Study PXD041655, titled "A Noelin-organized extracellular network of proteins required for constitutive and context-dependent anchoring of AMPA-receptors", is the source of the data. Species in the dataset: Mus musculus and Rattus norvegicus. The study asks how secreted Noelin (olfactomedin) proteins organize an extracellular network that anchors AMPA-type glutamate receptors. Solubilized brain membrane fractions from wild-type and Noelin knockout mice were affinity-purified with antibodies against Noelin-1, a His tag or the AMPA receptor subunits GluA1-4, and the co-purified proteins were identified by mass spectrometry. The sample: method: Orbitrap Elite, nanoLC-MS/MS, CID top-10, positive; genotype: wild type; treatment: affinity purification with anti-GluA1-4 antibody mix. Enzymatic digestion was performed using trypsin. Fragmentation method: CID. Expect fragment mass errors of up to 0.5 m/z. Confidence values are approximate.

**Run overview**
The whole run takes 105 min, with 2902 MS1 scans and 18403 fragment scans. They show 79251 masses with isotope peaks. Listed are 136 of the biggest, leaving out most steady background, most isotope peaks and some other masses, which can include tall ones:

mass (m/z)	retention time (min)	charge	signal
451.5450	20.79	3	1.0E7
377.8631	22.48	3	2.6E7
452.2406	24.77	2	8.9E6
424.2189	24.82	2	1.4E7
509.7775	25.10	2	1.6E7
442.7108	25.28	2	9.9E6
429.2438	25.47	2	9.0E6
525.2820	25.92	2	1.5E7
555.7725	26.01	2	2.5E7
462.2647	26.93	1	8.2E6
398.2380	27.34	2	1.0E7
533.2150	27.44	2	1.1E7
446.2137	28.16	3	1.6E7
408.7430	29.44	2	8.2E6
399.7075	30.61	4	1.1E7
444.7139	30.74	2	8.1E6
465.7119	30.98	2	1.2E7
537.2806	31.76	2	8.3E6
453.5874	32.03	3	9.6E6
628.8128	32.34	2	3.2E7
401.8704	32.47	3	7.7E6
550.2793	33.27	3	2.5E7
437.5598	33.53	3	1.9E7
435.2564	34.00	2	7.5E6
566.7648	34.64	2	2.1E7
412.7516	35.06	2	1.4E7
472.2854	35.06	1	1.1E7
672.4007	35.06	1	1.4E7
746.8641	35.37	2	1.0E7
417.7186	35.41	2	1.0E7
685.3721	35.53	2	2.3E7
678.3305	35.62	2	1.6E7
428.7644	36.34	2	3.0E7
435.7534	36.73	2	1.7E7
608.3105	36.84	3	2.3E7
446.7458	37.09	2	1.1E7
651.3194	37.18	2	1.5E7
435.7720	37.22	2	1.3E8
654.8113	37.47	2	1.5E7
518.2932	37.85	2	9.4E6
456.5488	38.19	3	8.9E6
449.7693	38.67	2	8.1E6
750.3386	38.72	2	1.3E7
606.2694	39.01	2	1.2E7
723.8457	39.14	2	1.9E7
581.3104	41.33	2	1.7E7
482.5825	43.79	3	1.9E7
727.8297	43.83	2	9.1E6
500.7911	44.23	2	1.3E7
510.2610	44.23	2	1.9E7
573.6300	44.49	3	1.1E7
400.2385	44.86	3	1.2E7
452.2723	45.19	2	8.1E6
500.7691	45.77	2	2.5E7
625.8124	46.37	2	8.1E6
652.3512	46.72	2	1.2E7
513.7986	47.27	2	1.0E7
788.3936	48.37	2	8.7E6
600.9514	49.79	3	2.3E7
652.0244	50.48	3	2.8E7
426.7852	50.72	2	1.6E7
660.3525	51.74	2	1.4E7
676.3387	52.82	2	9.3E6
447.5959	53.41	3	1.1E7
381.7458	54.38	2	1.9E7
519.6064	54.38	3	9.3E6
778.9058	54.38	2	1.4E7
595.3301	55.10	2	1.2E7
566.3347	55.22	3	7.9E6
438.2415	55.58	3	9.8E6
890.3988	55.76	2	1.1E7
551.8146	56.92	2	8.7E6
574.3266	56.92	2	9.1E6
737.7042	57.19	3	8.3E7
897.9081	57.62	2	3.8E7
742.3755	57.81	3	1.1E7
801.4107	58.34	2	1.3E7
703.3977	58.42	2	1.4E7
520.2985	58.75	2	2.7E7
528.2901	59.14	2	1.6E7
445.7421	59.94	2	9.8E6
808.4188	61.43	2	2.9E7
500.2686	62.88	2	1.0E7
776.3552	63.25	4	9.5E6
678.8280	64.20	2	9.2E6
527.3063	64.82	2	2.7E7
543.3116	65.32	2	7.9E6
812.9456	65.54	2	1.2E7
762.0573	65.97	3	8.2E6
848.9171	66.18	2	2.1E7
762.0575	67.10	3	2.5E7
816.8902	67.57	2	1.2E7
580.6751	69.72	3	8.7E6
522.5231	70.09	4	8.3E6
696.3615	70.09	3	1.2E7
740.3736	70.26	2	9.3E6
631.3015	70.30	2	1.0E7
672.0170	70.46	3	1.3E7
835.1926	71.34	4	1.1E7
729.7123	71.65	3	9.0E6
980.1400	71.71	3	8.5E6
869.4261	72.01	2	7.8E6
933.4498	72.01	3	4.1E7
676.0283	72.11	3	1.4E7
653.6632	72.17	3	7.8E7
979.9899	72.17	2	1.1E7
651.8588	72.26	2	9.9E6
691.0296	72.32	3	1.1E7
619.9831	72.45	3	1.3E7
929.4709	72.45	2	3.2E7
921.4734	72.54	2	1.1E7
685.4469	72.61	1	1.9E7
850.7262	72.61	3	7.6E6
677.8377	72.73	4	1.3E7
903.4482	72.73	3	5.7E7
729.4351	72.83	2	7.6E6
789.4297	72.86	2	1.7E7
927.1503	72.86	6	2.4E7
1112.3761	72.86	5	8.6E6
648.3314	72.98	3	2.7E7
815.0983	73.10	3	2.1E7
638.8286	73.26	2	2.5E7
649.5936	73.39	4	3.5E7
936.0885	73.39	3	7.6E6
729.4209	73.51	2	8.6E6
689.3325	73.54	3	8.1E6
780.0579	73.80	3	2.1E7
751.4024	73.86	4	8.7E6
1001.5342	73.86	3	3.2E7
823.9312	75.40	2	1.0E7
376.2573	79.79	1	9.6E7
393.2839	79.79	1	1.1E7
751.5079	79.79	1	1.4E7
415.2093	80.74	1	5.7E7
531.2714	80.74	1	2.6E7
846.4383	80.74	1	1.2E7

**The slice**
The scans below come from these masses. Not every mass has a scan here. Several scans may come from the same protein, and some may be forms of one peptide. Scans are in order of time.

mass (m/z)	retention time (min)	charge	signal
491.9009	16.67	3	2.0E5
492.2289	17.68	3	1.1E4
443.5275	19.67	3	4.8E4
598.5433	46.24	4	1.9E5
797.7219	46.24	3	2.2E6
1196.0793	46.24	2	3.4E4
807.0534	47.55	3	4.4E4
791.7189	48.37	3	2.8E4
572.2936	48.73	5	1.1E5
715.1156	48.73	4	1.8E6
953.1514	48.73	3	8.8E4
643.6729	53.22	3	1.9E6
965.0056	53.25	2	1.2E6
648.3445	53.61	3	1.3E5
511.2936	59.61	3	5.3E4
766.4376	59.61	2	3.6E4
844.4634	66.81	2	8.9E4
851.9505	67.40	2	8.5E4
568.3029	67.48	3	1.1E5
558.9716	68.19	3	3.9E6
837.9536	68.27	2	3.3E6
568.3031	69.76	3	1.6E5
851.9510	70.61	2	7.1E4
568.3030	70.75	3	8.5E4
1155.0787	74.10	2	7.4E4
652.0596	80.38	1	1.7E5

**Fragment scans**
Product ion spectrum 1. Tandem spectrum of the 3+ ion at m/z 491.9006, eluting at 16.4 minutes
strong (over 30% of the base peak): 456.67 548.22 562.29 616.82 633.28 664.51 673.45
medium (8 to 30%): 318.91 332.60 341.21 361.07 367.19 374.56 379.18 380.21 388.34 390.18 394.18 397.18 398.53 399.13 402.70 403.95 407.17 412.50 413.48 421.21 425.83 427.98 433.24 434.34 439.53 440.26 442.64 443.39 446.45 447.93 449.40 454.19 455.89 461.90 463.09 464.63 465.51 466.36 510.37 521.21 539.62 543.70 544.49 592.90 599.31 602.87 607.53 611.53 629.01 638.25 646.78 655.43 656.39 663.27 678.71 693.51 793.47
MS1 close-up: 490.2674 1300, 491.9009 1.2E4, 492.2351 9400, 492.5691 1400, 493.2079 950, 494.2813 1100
Peak identities: 433.24 [y4], 562.29 [y5 +E], 633.28 [y6 +A], 793.47 [y7 +C[+57.0215]], 397.18 [y7^2], 454.19 [y8^2 +N], 548.22 [y10^2 +MG], 616.82 [y11^2 +H], 673.45 [y12^2 +I], 379.18 [b3 +KIH], 510.37 [b4 +M], 341.21 [b6^2 +GN], 421.21 [b7^2 +C[+57.0215]], 456.67 [b8^2 +A], 521.21 [b9^2 +E], 629.01 [b11^2 +NT], 664.51 [b12^2 +A]
Sequence: KIHMGNC[+57.0215]AENTAK
Chance of being right: 0.99

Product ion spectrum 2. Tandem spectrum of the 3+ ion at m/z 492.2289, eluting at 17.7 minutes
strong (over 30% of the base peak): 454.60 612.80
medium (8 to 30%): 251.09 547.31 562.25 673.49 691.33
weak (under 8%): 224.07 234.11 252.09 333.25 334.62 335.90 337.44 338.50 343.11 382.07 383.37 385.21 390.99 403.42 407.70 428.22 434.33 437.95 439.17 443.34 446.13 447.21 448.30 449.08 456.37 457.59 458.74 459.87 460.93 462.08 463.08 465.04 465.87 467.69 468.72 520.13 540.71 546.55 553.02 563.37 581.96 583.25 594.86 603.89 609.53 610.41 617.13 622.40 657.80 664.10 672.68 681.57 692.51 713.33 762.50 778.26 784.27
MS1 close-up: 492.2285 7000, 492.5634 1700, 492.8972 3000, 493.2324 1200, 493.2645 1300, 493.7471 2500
Peak identities: 447.21 [y4], 562.25 [y5 +N[+0.9840]], 691.33 [y6 +E], 547.31 [y10^2], 612.80 [y11^2 +M], 454.60 [y12^3 +H], 251.09 [b2 +IH], 784.27 [b7], 563.37 [y5 13C], 692.51 [y6 13C]
Sequence: IHMGNC[+57.0215]AEN[+0.9840]TAKK
Chance of being right: 0.98

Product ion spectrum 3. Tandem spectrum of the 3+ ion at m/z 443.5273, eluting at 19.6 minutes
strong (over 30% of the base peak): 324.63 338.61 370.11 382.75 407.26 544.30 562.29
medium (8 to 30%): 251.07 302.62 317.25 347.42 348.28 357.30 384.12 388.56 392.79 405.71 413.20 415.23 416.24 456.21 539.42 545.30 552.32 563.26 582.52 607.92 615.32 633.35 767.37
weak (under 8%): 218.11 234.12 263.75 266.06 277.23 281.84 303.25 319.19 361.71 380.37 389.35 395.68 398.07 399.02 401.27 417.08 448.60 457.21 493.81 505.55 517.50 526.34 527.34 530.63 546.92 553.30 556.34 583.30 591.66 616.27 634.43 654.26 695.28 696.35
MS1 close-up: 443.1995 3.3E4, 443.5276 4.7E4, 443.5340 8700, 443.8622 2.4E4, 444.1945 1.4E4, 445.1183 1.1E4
Peak identities: 218.11 [y2 +AK], 319.19 [y3 +T], 416.24 [y4 +N[-17.0265]], 388.56 [y7^2 +C[+57.0215]AE], 251.07 [b2 +IH], 357.30 [b6^2], 392.79 [b7^2 +A], 556.34 [b10^2 +EN[-17.0265]T], 348.28 [b6-18^2], 417.08 [y4 13C]
Sequence: IHMGNC[+57.0215]AEN[-17.0265]TAK
Chance of being right: 0.50
Other candidates: IHMGN[-17.0265]C[+57.0215]AENTAK [0.20]

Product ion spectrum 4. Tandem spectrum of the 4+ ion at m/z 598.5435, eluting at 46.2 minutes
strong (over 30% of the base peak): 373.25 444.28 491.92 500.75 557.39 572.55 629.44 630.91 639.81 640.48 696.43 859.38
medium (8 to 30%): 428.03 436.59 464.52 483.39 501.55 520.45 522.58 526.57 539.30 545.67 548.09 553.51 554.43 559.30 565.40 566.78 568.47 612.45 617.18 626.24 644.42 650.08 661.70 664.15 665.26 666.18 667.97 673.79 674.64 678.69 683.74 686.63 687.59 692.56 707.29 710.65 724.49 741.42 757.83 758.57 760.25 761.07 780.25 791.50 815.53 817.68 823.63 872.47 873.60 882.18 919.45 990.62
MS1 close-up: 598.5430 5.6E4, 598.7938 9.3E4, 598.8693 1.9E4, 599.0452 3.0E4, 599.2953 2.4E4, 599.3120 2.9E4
Peak identities: 373.25 [y3 +PTR], 444.28 [y4 +A], 572.55 [y5 +Q], 629.44 [y6 +G], 815.53 [y8 +GE], 872.47 [y9 +G], 500.75 [y10^2 +Q], 557.39 [y11^2 +I], 664.15 [y13^2 +NV], 692.56 [y14^2 +G], 757.83 [y15^2 +M], 639.81 [b11^2], 817.68 [b15^2], 882.18 [b16^2 +E], 741.42 [y7-17], 630.91 [b11-18^2], 696.43 [b12^2 or b6-18], 873.60 [y9 13C]
Sequence: EEVKEVYMGNVIQGGEGQAPTR
Chance of being right: 0.99

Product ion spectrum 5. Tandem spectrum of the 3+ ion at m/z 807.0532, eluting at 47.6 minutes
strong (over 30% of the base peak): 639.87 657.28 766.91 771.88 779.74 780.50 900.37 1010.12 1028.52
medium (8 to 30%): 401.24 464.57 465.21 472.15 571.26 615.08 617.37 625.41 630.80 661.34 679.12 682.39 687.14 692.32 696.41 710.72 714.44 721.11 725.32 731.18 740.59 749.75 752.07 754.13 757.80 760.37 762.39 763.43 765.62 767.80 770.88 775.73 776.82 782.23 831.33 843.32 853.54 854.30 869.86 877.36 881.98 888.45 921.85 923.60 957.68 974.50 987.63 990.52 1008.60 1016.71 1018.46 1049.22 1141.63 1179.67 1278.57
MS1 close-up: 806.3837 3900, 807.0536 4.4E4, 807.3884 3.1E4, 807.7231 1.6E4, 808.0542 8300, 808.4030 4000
Compared with scan 4, the neutral mass is about 27.99 Da heavier. Shared peaks include that scan's b11^2 and b16^2. Shifted by that mass: that scan's y3 to 401.24, y4 to 472.15, y6 to 657.28, y8 to 843.32, y9 to 900.37.
Peak identities: 401.24 [y3 +PT[+27.9949]R], 472.15 [y4 +A], 657.28 [y6 +GQ], 843.32 [y8 +GE], 900.37 [y9 +G], 1028.52 [y10 +Q], 1141.63 [y11 +I], 571.26 [y11^2], 771.88 [y15^2], 853.54 [y16^2 +Y], 615.08 [b5], 714.44 [b6 +V], 877.36 [b7 +Y], 1008.60 [b8 +M], 1179.67 [b10 +GN], 1278.57 [b11 +V], 639.87 [b11^2], 760.37 [b13^2 +IQ], 881.98 [b16^2 +GGE], 974.50 [b18^2 +GQ], 1010.12 [b19^2 +A], 696.41 [b12^2 or b6-18]
Sequence: EEVKEVYMGNVIQGGEGQAPT[+27.9949]R
Chance of being right: 0.85

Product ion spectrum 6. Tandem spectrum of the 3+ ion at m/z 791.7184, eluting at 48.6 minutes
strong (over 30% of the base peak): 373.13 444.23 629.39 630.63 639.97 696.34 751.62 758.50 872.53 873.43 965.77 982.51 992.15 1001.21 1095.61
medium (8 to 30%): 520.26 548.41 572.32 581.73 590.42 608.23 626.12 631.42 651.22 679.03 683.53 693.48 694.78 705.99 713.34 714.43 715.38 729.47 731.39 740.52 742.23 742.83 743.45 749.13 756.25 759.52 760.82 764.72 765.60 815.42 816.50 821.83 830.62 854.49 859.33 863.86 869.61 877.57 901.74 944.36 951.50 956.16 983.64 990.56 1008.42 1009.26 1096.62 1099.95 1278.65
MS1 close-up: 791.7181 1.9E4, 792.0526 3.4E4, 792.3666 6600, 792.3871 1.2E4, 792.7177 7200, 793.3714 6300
Peak identities: -
Sequence: unknown

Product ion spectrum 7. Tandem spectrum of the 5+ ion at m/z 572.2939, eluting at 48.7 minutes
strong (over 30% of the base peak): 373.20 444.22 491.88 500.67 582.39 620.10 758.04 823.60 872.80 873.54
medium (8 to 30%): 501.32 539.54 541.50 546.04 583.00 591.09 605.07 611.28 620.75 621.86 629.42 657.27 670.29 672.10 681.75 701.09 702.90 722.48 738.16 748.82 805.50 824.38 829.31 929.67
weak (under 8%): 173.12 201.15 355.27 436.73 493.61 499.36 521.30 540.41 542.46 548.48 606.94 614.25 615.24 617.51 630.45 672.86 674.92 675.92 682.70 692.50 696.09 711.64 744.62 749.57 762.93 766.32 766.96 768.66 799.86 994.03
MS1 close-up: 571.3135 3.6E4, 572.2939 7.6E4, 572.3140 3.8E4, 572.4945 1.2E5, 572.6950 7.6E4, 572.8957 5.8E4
Relative to scan 4, the neutral mass is about 466.29 Da heavier. Recurring here: that scan's y3, y4, y6, y10^2, y14^2 and y15^2.
Peak identities: 373.20 [y3 +PTR], 444.22 [y4 +A], 629.42 [y6 +GQ], 436.73 [y9^2 +GGE], 500.67 [y10^2 +Q], 606.94 [y12^2 +VI], 692.50 [y14^2 +GN], 758.04 [y15^2 +M], 541.50 [b10^2], 591.09 [b11^2 +V], 738.16 [b13^2 +YM], 766.32 [b14^2 +G], 823.60 [b15^2 +N], 582.39 [b16^3 +V], 620.10 [b17^3 +I], 681.75 [b19^3 +QG], 805.50 [b23^3], 829.31 [b24^3 +A], 355.27 [y3-18], 611.28 [y6-18], 748.82 [y15-18^2 or y21-18^3], 872.80 [b16^2 or y24^3], 929.67 [b17^2 or y26^3]
Sequence: AGIPKEEVKEVYMGNVIQGGEGQAPTR
Chance of being right: 0.99

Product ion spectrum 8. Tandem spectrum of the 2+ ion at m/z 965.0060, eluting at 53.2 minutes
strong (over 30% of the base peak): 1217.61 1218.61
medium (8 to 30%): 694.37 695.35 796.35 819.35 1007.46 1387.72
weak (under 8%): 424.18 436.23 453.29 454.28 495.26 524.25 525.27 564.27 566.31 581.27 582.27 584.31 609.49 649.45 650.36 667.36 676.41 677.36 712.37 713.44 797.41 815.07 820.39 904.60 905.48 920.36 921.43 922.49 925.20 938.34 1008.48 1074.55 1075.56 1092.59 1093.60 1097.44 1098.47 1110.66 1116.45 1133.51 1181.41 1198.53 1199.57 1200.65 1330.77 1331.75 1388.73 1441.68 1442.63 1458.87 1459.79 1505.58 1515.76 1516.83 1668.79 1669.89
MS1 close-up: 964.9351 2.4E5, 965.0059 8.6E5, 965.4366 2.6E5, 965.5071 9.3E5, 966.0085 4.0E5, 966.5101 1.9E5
Peak identities: 819.35 [y7], 920.36 [y8 +T], 1007.46 [y9 +S], 1217.61 [y11 +PI], 609.49 [y11^2], 1330.77 [y12 +L], 1387.72 [y13 +G], 1458.87 [y14 +A], 1515.76 [y15 +G], 815.07 [y16^2 +L], 712.37 [b8], 922.49 [b10 +PI], 1110.66 [b12 +ST], 1668.79 [b17], 1441.68 [y14-17], 453.29 [b5-18], 454.28 [b5-17], 524.25 [b6-18], 525.27 [b6-17], 581.27 [b7-18], 582.27 [b7-17], 694.37 [b8-18], 904.60 [b10-18], 1092.59 [b12-18], 713.44 [b8 13C], 820.39 [y7 13C], 921.43 [y8 13C], 1008.48 [y9 13C], 1218.61 [y11 13C], 1331.75 [y12 13C], 1388.73 [y13 13C], 1442.63 [y14-17 13C], 1459.79 [y14 13C], 1516.83 [y15 13C], 1669.89 [b17 13C]
Sequence: QATLGAGLPISTPC[+57.0215]TTVNK
Chance of being right: 0.99

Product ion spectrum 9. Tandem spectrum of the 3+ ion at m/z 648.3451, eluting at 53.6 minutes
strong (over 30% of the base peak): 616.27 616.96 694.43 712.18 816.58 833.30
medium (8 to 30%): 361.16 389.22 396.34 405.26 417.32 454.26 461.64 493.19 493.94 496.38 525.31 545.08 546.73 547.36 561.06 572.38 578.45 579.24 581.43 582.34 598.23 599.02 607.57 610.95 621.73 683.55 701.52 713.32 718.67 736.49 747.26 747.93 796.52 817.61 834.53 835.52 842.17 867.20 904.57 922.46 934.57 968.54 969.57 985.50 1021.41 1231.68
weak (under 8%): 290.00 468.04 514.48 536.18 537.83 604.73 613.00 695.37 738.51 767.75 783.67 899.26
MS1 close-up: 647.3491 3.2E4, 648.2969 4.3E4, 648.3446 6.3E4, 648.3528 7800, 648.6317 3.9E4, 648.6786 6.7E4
Peak identities: 736.49 [y6], 833.30 [y7 +P], 417.32 [y7^2], 934.57 [y8 +T], 468.04 [y8^2], 1021.41 [y9 +S], 1231.68 [y11 +PI], 616.27 [y11^2], 701.52 [y13^2 +GL], 712.18 [b8], 405.26 [b9^2 +P], 922.46 [b10 +I], 461.64 [b10^2], 604.73 [b13^2 +STP], 842.17 [b17^2], 694.43 [b8-18], 496.38 [b11-18^2], 546.73 [b12-18^2], 396.34 [b9-18^2 or b4-18], 713.32 [b8 13C]
Sequence: QATLGAGLPISTPC[+71.0371]TTVNK
Chance of being right: 0.35

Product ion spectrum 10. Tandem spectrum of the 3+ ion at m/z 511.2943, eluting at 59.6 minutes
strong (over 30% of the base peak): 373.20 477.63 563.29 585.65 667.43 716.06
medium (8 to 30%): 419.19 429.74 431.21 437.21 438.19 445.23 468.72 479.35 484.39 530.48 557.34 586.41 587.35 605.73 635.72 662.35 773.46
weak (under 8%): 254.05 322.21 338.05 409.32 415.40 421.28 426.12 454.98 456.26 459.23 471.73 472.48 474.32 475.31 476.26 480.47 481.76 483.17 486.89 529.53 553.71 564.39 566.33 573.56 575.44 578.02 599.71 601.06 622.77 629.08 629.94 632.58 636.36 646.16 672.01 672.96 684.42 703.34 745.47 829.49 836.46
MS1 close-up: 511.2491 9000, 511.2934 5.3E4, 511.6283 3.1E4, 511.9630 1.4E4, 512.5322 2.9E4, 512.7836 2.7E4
Peak identities: 472.48 [y4], 829.49 [y7 +LED], 415.40 [y7^2], 479.35 [y8^2 +K], 585.65 [y11^2 +GGV], 667.43 [y12^2 +Y], 716.06 [y13^2 +P], 477.63 [y13^3], 419.19 [b4], 476.26 [b5 +G], 703.34 [b7 +VK], 557.34 [y10^2 or b6-18]
Sequence: TPYGGVKLEDLIVK
Chance of being right: 0.99

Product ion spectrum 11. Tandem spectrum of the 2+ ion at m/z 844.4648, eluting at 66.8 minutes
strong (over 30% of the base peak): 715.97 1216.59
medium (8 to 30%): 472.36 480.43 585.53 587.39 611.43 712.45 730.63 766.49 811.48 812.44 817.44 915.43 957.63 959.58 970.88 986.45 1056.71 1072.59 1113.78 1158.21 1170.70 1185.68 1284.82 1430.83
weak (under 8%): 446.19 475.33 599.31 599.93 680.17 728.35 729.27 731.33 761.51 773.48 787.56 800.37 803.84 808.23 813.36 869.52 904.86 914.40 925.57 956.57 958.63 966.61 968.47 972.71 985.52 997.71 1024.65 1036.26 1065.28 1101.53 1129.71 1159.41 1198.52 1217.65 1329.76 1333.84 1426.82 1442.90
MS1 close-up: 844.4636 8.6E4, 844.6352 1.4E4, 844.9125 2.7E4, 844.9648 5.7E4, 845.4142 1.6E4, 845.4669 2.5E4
Peak identities: 472.36 [y4], 587.39 [y5 +D], 957.63 [y8 +KLE], 1056.71 [y9 +V], 1113.78 [y10 +G], 1170.70 [y11 +G], 1333.84 [y12 +Y], 1430.83 [y13 +P], 715.97 [y13^2], 766.49 [y14^2 +T], 731.33 [b8], 1101.53 [b11 +KLE], 1216.59 [b12 +D], 1329.76 [b13 +L], 1442.90 [b14 +I], 811.48 [y7-18], 812.44 [y7-17], 1198.52 [b12-18], 813.36 [y7-17 13C], 958.63 [y8 13C], 1217.65 [b12 13C]
Sequence: [+27.9949]-GATPYGGVKLEDLIVK
Chance of being right: 0.85

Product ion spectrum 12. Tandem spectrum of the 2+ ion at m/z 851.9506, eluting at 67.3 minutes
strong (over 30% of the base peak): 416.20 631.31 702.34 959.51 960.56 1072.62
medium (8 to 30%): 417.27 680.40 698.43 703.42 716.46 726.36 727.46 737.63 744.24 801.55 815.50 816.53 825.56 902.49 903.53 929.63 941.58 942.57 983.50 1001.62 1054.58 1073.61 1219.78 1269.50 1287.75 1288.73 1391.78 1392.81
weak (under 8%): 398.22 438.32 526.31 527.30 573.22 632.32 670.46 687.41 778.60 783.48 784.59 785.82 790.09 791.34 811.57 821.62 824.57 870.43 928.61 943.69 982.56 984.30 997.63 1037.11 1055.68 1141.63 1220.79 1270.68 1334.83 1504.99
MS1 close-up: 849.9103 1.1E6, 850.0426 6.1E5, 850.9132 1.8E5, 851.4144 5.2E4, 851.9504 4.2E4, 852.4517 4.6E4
Peak identities: 416.20 [y4], 702.34 [y7 +ASQ], 815.50 [y8 +L], 902.49 [y9 +S], 959.51 [y10 +G], 1072.62 [y11 +L], 1219.78 [y12 +F], 1334.83 [y13 +S[+27.9949]], 1391.78 [y14 +G], 1001.62 [b10], 1287.75 [b13 +ASQ], 398.22 [y4-18], 526.31 [y5-18], 527.30 [y5-17], 941.58 [y10-18], 942.57 [y10-17], 687.41 [y14-18^2], 726.36 [b7-18], 783.48 [b8-18], 870.43 [b9-18], 983.50 [b10-18], 1141.63 [b12-18], 716.46 [a7], 631.31 [y6 or b6], 801.55 [y16^2 or b8], 1054.58 [b11-18 or y11-18], 417.27 [y4 13C], 703.42 [y7 13C], 727.46 [b7-18 13C], 816.53 [y8 13C], 903.53 [y9 13C], 943.69 [y10-17 13C], 960.56 [y10 13C], 1073.61 [y11 13C], 1220.79 [y12 13C], 1288.73 [b13 13C], 1392.81 [y14 13C]
Sequence: TPIGS[+27.9949]FLGSLASQPATK
Chance of being right: 0.85

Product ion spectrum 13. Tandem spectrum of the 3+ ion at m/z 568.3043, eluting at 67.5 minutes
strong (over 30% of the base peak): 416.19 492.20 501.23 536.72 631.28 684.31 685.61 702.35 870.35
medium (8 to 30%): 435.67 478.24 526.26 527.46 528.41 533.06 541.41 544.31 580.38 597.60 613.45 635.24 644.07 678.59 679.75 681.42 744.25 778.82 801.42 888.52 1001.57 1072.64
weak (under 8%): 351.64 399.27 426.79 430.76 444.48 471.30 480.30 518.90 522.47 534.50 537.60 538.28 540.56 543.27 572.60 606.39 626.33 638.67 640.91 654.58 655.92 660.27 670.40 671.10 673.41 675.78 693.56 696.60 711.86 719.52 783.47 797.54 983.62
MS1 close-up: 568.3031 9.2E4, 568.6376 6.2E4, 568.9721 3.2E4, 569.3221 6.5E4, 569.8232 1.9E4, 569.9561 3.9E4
Peak identities: 416.19 [y4], 544.31 [y5 +Q], 702.35 [y7 +AS], 480.30 [y10^2 +GSL], 696.60 [y14^2], 744.25 [b7], 888.52 [b9 +GS], 1001.57 [b10 +L], 501.23 [b10^2], 580.38 [b12^2 +AS], 778.82 [b16^2], 526.26 [y5-18], 435.67 [b9-18^2], 492.20 [b10-18^2], 635.24 [b13-18^2], 536.72 [y11^2 or b11^2], 613.45 [y6-18 or b6-18], 631.28 [y6 or b6], 801.42 [b8 or y16^2], 1072.64 [y11 or b11]
Sequence: TPIGS[+27.9949]FLGSLASQPATK
Chance of being right: 0.40
Other candidates: [+27.9949]-TPIGSFLGSLASQPATK [0.30]; T[+27.9949]PIGSFLGSLASQPATK [0.10]

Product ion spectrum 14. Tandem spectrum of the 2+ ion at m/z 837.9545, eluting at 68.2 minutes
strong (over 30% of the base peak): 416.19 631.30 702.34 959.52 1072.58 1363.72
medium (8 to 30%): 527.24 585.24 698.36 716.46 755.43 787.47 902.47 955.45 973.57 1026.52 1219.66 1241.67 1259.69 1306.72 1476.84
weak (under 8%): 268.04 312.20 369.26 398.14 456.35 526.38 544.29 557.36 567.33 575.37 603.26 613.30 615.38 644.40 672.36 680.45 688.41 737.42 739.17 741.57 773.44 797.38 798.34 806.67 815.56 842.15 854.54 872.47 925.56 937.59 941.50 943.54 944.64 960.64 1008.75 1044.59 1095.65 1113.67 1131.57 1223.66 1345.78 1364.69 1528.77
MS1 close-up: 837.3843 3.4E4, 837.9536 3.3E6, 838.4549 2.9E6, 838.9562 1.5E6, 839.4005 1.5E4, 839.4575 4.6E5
Against scan 12, this peptide measures about 27.99 Da lighter. The peaks in common include that scan's y4, y7, y8, y9, y10, y11 and y12. Moved by the same mass: scan 12's b10 to 973.57, b13 to 1259.69, y13 to 1306.72, y14 to 1363.72.
Peak identities: 416.19 [y4], 544.29 [y5 +Q], 631.30 [y6 +S], 702.34 [y7 +A], 815.56 [y8 +L], 902.47 [y9 +S], 959.52 [y10 +G], 1072.58 [y11 +L], 1219.66 [y12 +F], 1306.72 [y13 +S], 1363.72 [y14 +G], 1476.84 [y15 +I], 787.47 [y16^2 +P], 312.20 [b3 +TPI], 369.26 [b4 +G], 456.35 [b5 +S], 603.26 [b6 +F], 716.46 [b7 +L], 773.44 [b8 +G], 973.57 [b10 +SL], 1044.59 [b11 +A], 1131.57 [b12 +S], 1259.69 [b13 +Q], 1528.77 [b16 +PAT], 526.38 [y5-18], 527.24 [y5-17], 613.30 [y6-18], 797.38 [y8-18], 798.34 [y8-17], 941.50 [y10-18], 1345.78 [y14-18], 585.24 [b6-18], 698.36 [b7-18], 755.43 [b8-18], 955.45 [b10-18], 1026.52 [b11-18], 1113.67 [b12-18], 1241.67 [b13-18], 575.37 [a6], 688.41 [a7], 960.64 [y10 13C], 1364.69 [y14 13C]
Sequence: TPIGSFLGSLASQPATK
Chance of being right: 0.99

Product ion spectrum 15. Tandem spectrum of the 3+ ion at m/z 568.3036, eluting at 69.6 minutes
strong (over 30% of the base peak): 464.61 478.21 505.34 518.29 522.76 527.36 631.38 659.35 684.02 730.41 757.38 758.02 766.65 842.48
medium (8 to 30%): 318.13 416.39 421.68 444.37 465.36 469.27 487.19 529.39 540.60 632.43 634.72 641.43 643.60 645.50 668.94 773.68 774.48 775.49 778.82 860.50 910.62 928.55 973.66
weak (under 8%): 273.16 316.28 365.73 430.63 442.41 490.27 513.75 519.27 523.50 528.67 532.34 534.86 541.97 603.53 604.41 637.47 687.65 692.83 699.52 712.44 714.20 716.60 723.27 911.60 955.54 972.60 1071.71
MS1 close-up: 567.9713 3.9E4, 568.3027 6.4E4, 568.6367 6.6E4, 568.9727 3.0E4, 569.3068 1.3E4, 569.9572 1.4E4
Peak identities: -
Sequence: no confident match

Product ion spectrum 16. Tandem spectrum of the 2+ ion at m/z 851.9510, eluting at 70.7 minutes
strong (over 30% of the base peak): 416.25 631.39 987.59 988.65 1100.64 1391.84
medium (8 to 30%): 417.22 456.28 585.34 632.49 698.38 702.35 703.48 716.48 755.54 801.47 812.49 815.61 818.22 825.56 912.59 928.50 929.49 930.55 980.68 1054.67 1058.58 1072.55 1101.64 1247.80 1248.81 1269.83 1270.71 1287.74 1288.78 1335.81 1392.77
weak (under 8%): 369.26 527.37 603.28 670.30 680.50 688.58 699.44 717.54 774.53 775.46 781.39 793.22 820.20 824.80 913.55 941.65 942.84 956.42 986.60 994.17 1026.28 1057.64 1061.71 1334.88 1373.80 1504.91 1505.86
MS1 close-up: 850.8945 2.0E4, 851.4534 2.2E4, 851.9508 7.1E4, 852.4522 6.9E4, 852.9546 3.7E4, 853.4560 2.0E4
Same precursor as scan 12, but 3 min later. A modification may sit on another residue here, which would move the fragments between the two sites. Recurring here: scan 12's b13, y4, y7, y8, y13 and y14.
Peak identities: 416.25 [y4], 631.39 [y6 +SQ], 702.35 [y7 +A], 815.61 [y8 +L], 930.55 [y9 +S[+27.9949]], 987.59 [y10 +G], 1100.64 [y11 +L], 1247.80 [y12 +F], 1334.88 [y13 +S], 1391.84 [y14 +G], 1504.91 [y15 +I], 801.47 [y16^2 +P], 369.26 [b4], 456.28 [b5 +S], 603.28 [b6 +F], 716.48 [b7 +L], 1072.55 [b11], 1287.74 [b13 +SQ], 527.37 [y5-17], 912.59 [y9-18], 1373.80 [y14-18], 585.34 [b6-18], 698.38 [b7-18], 755.54 [b8-18], 1054.67 [b11-18], 1269.83 [b13-18], 688.58 [a7], 417.22 [y4 13C], 632.49 [y6 13C], 699.44 [b7-18 13C], 703.48 [y7 13C], 717.54 [b7 13C], 988.65 [y10 13C], 1101.64 [y11 13C], 1248.81 [y12 13C], 1288.78 [b13 13C], 1392.77 [y14 13C], 1505.86 [y15 13C]
Sequence: TPIGSFLGS[+27.9949]LASQPATK
Chance of being right: 0.90

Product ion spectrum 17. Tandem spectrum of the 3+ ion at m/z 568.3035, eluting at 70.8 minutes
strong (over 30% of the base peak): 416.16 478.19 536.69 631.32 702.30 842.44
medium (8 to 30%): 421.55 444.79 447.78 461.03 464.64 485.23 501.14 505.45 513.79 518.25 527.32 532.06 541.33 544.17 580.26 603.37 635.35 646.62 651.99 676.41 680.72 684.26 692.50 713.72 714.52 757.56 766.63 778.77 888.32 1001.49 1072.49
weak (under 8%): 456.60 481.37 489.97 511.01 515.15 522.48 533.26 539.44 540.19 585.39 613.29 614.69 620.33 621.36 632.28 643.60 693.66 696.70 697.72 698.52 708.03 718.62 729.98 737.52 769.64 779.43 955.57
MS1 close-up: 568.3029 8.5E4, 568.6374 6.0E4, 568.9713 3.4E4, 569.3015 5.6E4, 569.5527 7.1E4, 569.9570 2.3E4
The same neutral mass as scan 16, in a different charge state and at about the same time. Shared peaks include that scan's b6, b11, y4, y6 and y7.
Peak identities: 416.16 [y4], 544.17 [y5 +Q], 631.32 [y6 +S], 702.30 [y7 +A], 603.37 [b6], 888.32 [b9 +LGS[+27.9949]], 444.79 [b9^2], 1001.49 [b10 +L], 501.14 [b10^2], 1072.49 [b11 +A], 536.69 [b11^2], 580.26 [b12^2 +S], 778.77 [b16^2], 613.29 [y6-18], 485.23 [y10-18^2], 635.35 [b13-18^2], 632.28 [y6 13C]
Sequence: TPIGSFLGS[+27.9949]LASQPATK
Chance of being right: 0.85

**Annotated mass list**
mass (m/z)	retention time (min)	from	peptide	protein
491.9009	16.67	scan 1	KIHMGNC[+57.0215]AENTAK	Acat1
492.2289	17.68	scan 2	IHMGNC[+57.0215]AEN[+0.9840]TAKK	Acat1
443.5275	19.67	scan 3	IHMGNC[+57.0215]AEN[-17.0265]TAK (uncertain)	Acat1, if the peptide is right
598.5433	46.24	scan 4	EEVKEVYMGNVIQGGEGQAPTR	Acat1
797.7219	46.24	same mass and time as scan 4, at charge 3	EEVKEVYMGNVIQGGEGQAPTR	Acat1
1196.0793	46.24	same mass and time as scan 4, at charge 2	EEVKEVYMGNVIQGGEGQAPTR	Acat1
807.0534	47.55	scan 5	EEVKEVYMGNVIQGGEGQAPT[+27.9949]R	Acat1
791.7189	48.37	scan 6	unlabelled	-
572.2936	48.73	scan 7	AGIPKEEVKEVYMGNVIQGGEGQAPTR	Acat1
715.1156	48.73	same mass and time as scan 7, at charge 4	AGIPKEEVKEVYMGNVIQGGEGQAPTR	Acat1
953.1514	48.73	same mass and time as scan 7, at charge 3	AGIPKEEVKEVYMGNVIQGGEGQAPTR	Acat1
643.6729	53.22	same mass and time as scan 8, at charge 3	QATLGAGLPISTPC[+57.0215]TTVNK	Acat1
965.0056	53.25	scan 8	QATLGAGLPISTPC[+57.0215]TTVNK	Acat1
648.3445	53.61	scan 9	QATLGAGLPISTPC[+71.0371]TTVNK (only a guess)	Acat1, if the peptide is right
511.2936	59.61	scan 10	TPYGGVKLEDLIVK	Acat1
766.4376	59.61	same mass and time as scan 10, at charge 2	TPYGGVKLEDLIVK	Acat1
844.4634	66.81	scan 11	[+27.9949]-GATPYGGVKLEDLIVK	Acat1
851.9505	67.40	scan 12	TPIGS[+27.9949]FLGSLASQPATK	Acat1
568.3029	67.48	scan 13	TPIGS[+27.9949]FLGSLASQPATK (site uncertain)	Acat1
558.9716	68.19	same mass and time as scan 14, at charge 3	TPIGSFLGSLASQPATK	Acat1
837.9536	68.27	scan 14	TPIGSFLGSLASQPATK	Acat1
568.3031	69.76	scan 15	unlabelled	-
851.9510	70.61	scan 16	TPIGSFLGS[+27.9949]LASQPATK	Acat1
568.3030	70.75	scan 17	TPIGSFLGS[+27.9949]LASQPATK	Acat1
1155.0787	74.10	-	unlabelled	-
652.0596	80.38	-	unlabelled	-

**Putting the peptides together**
- Scans 1, 2, 4, 5, 7, 8, 10, 11, 12, 13, 14, 16 and 17: 8 peptides of Acetyl-CoA acetyltransferase, mitochondrial (Acat1, Q8QZT1). These scans cover residues 47-63, 76-121, 163-178 and 187-200 of its 424 residues. Scans 3 and 9 may belong here too.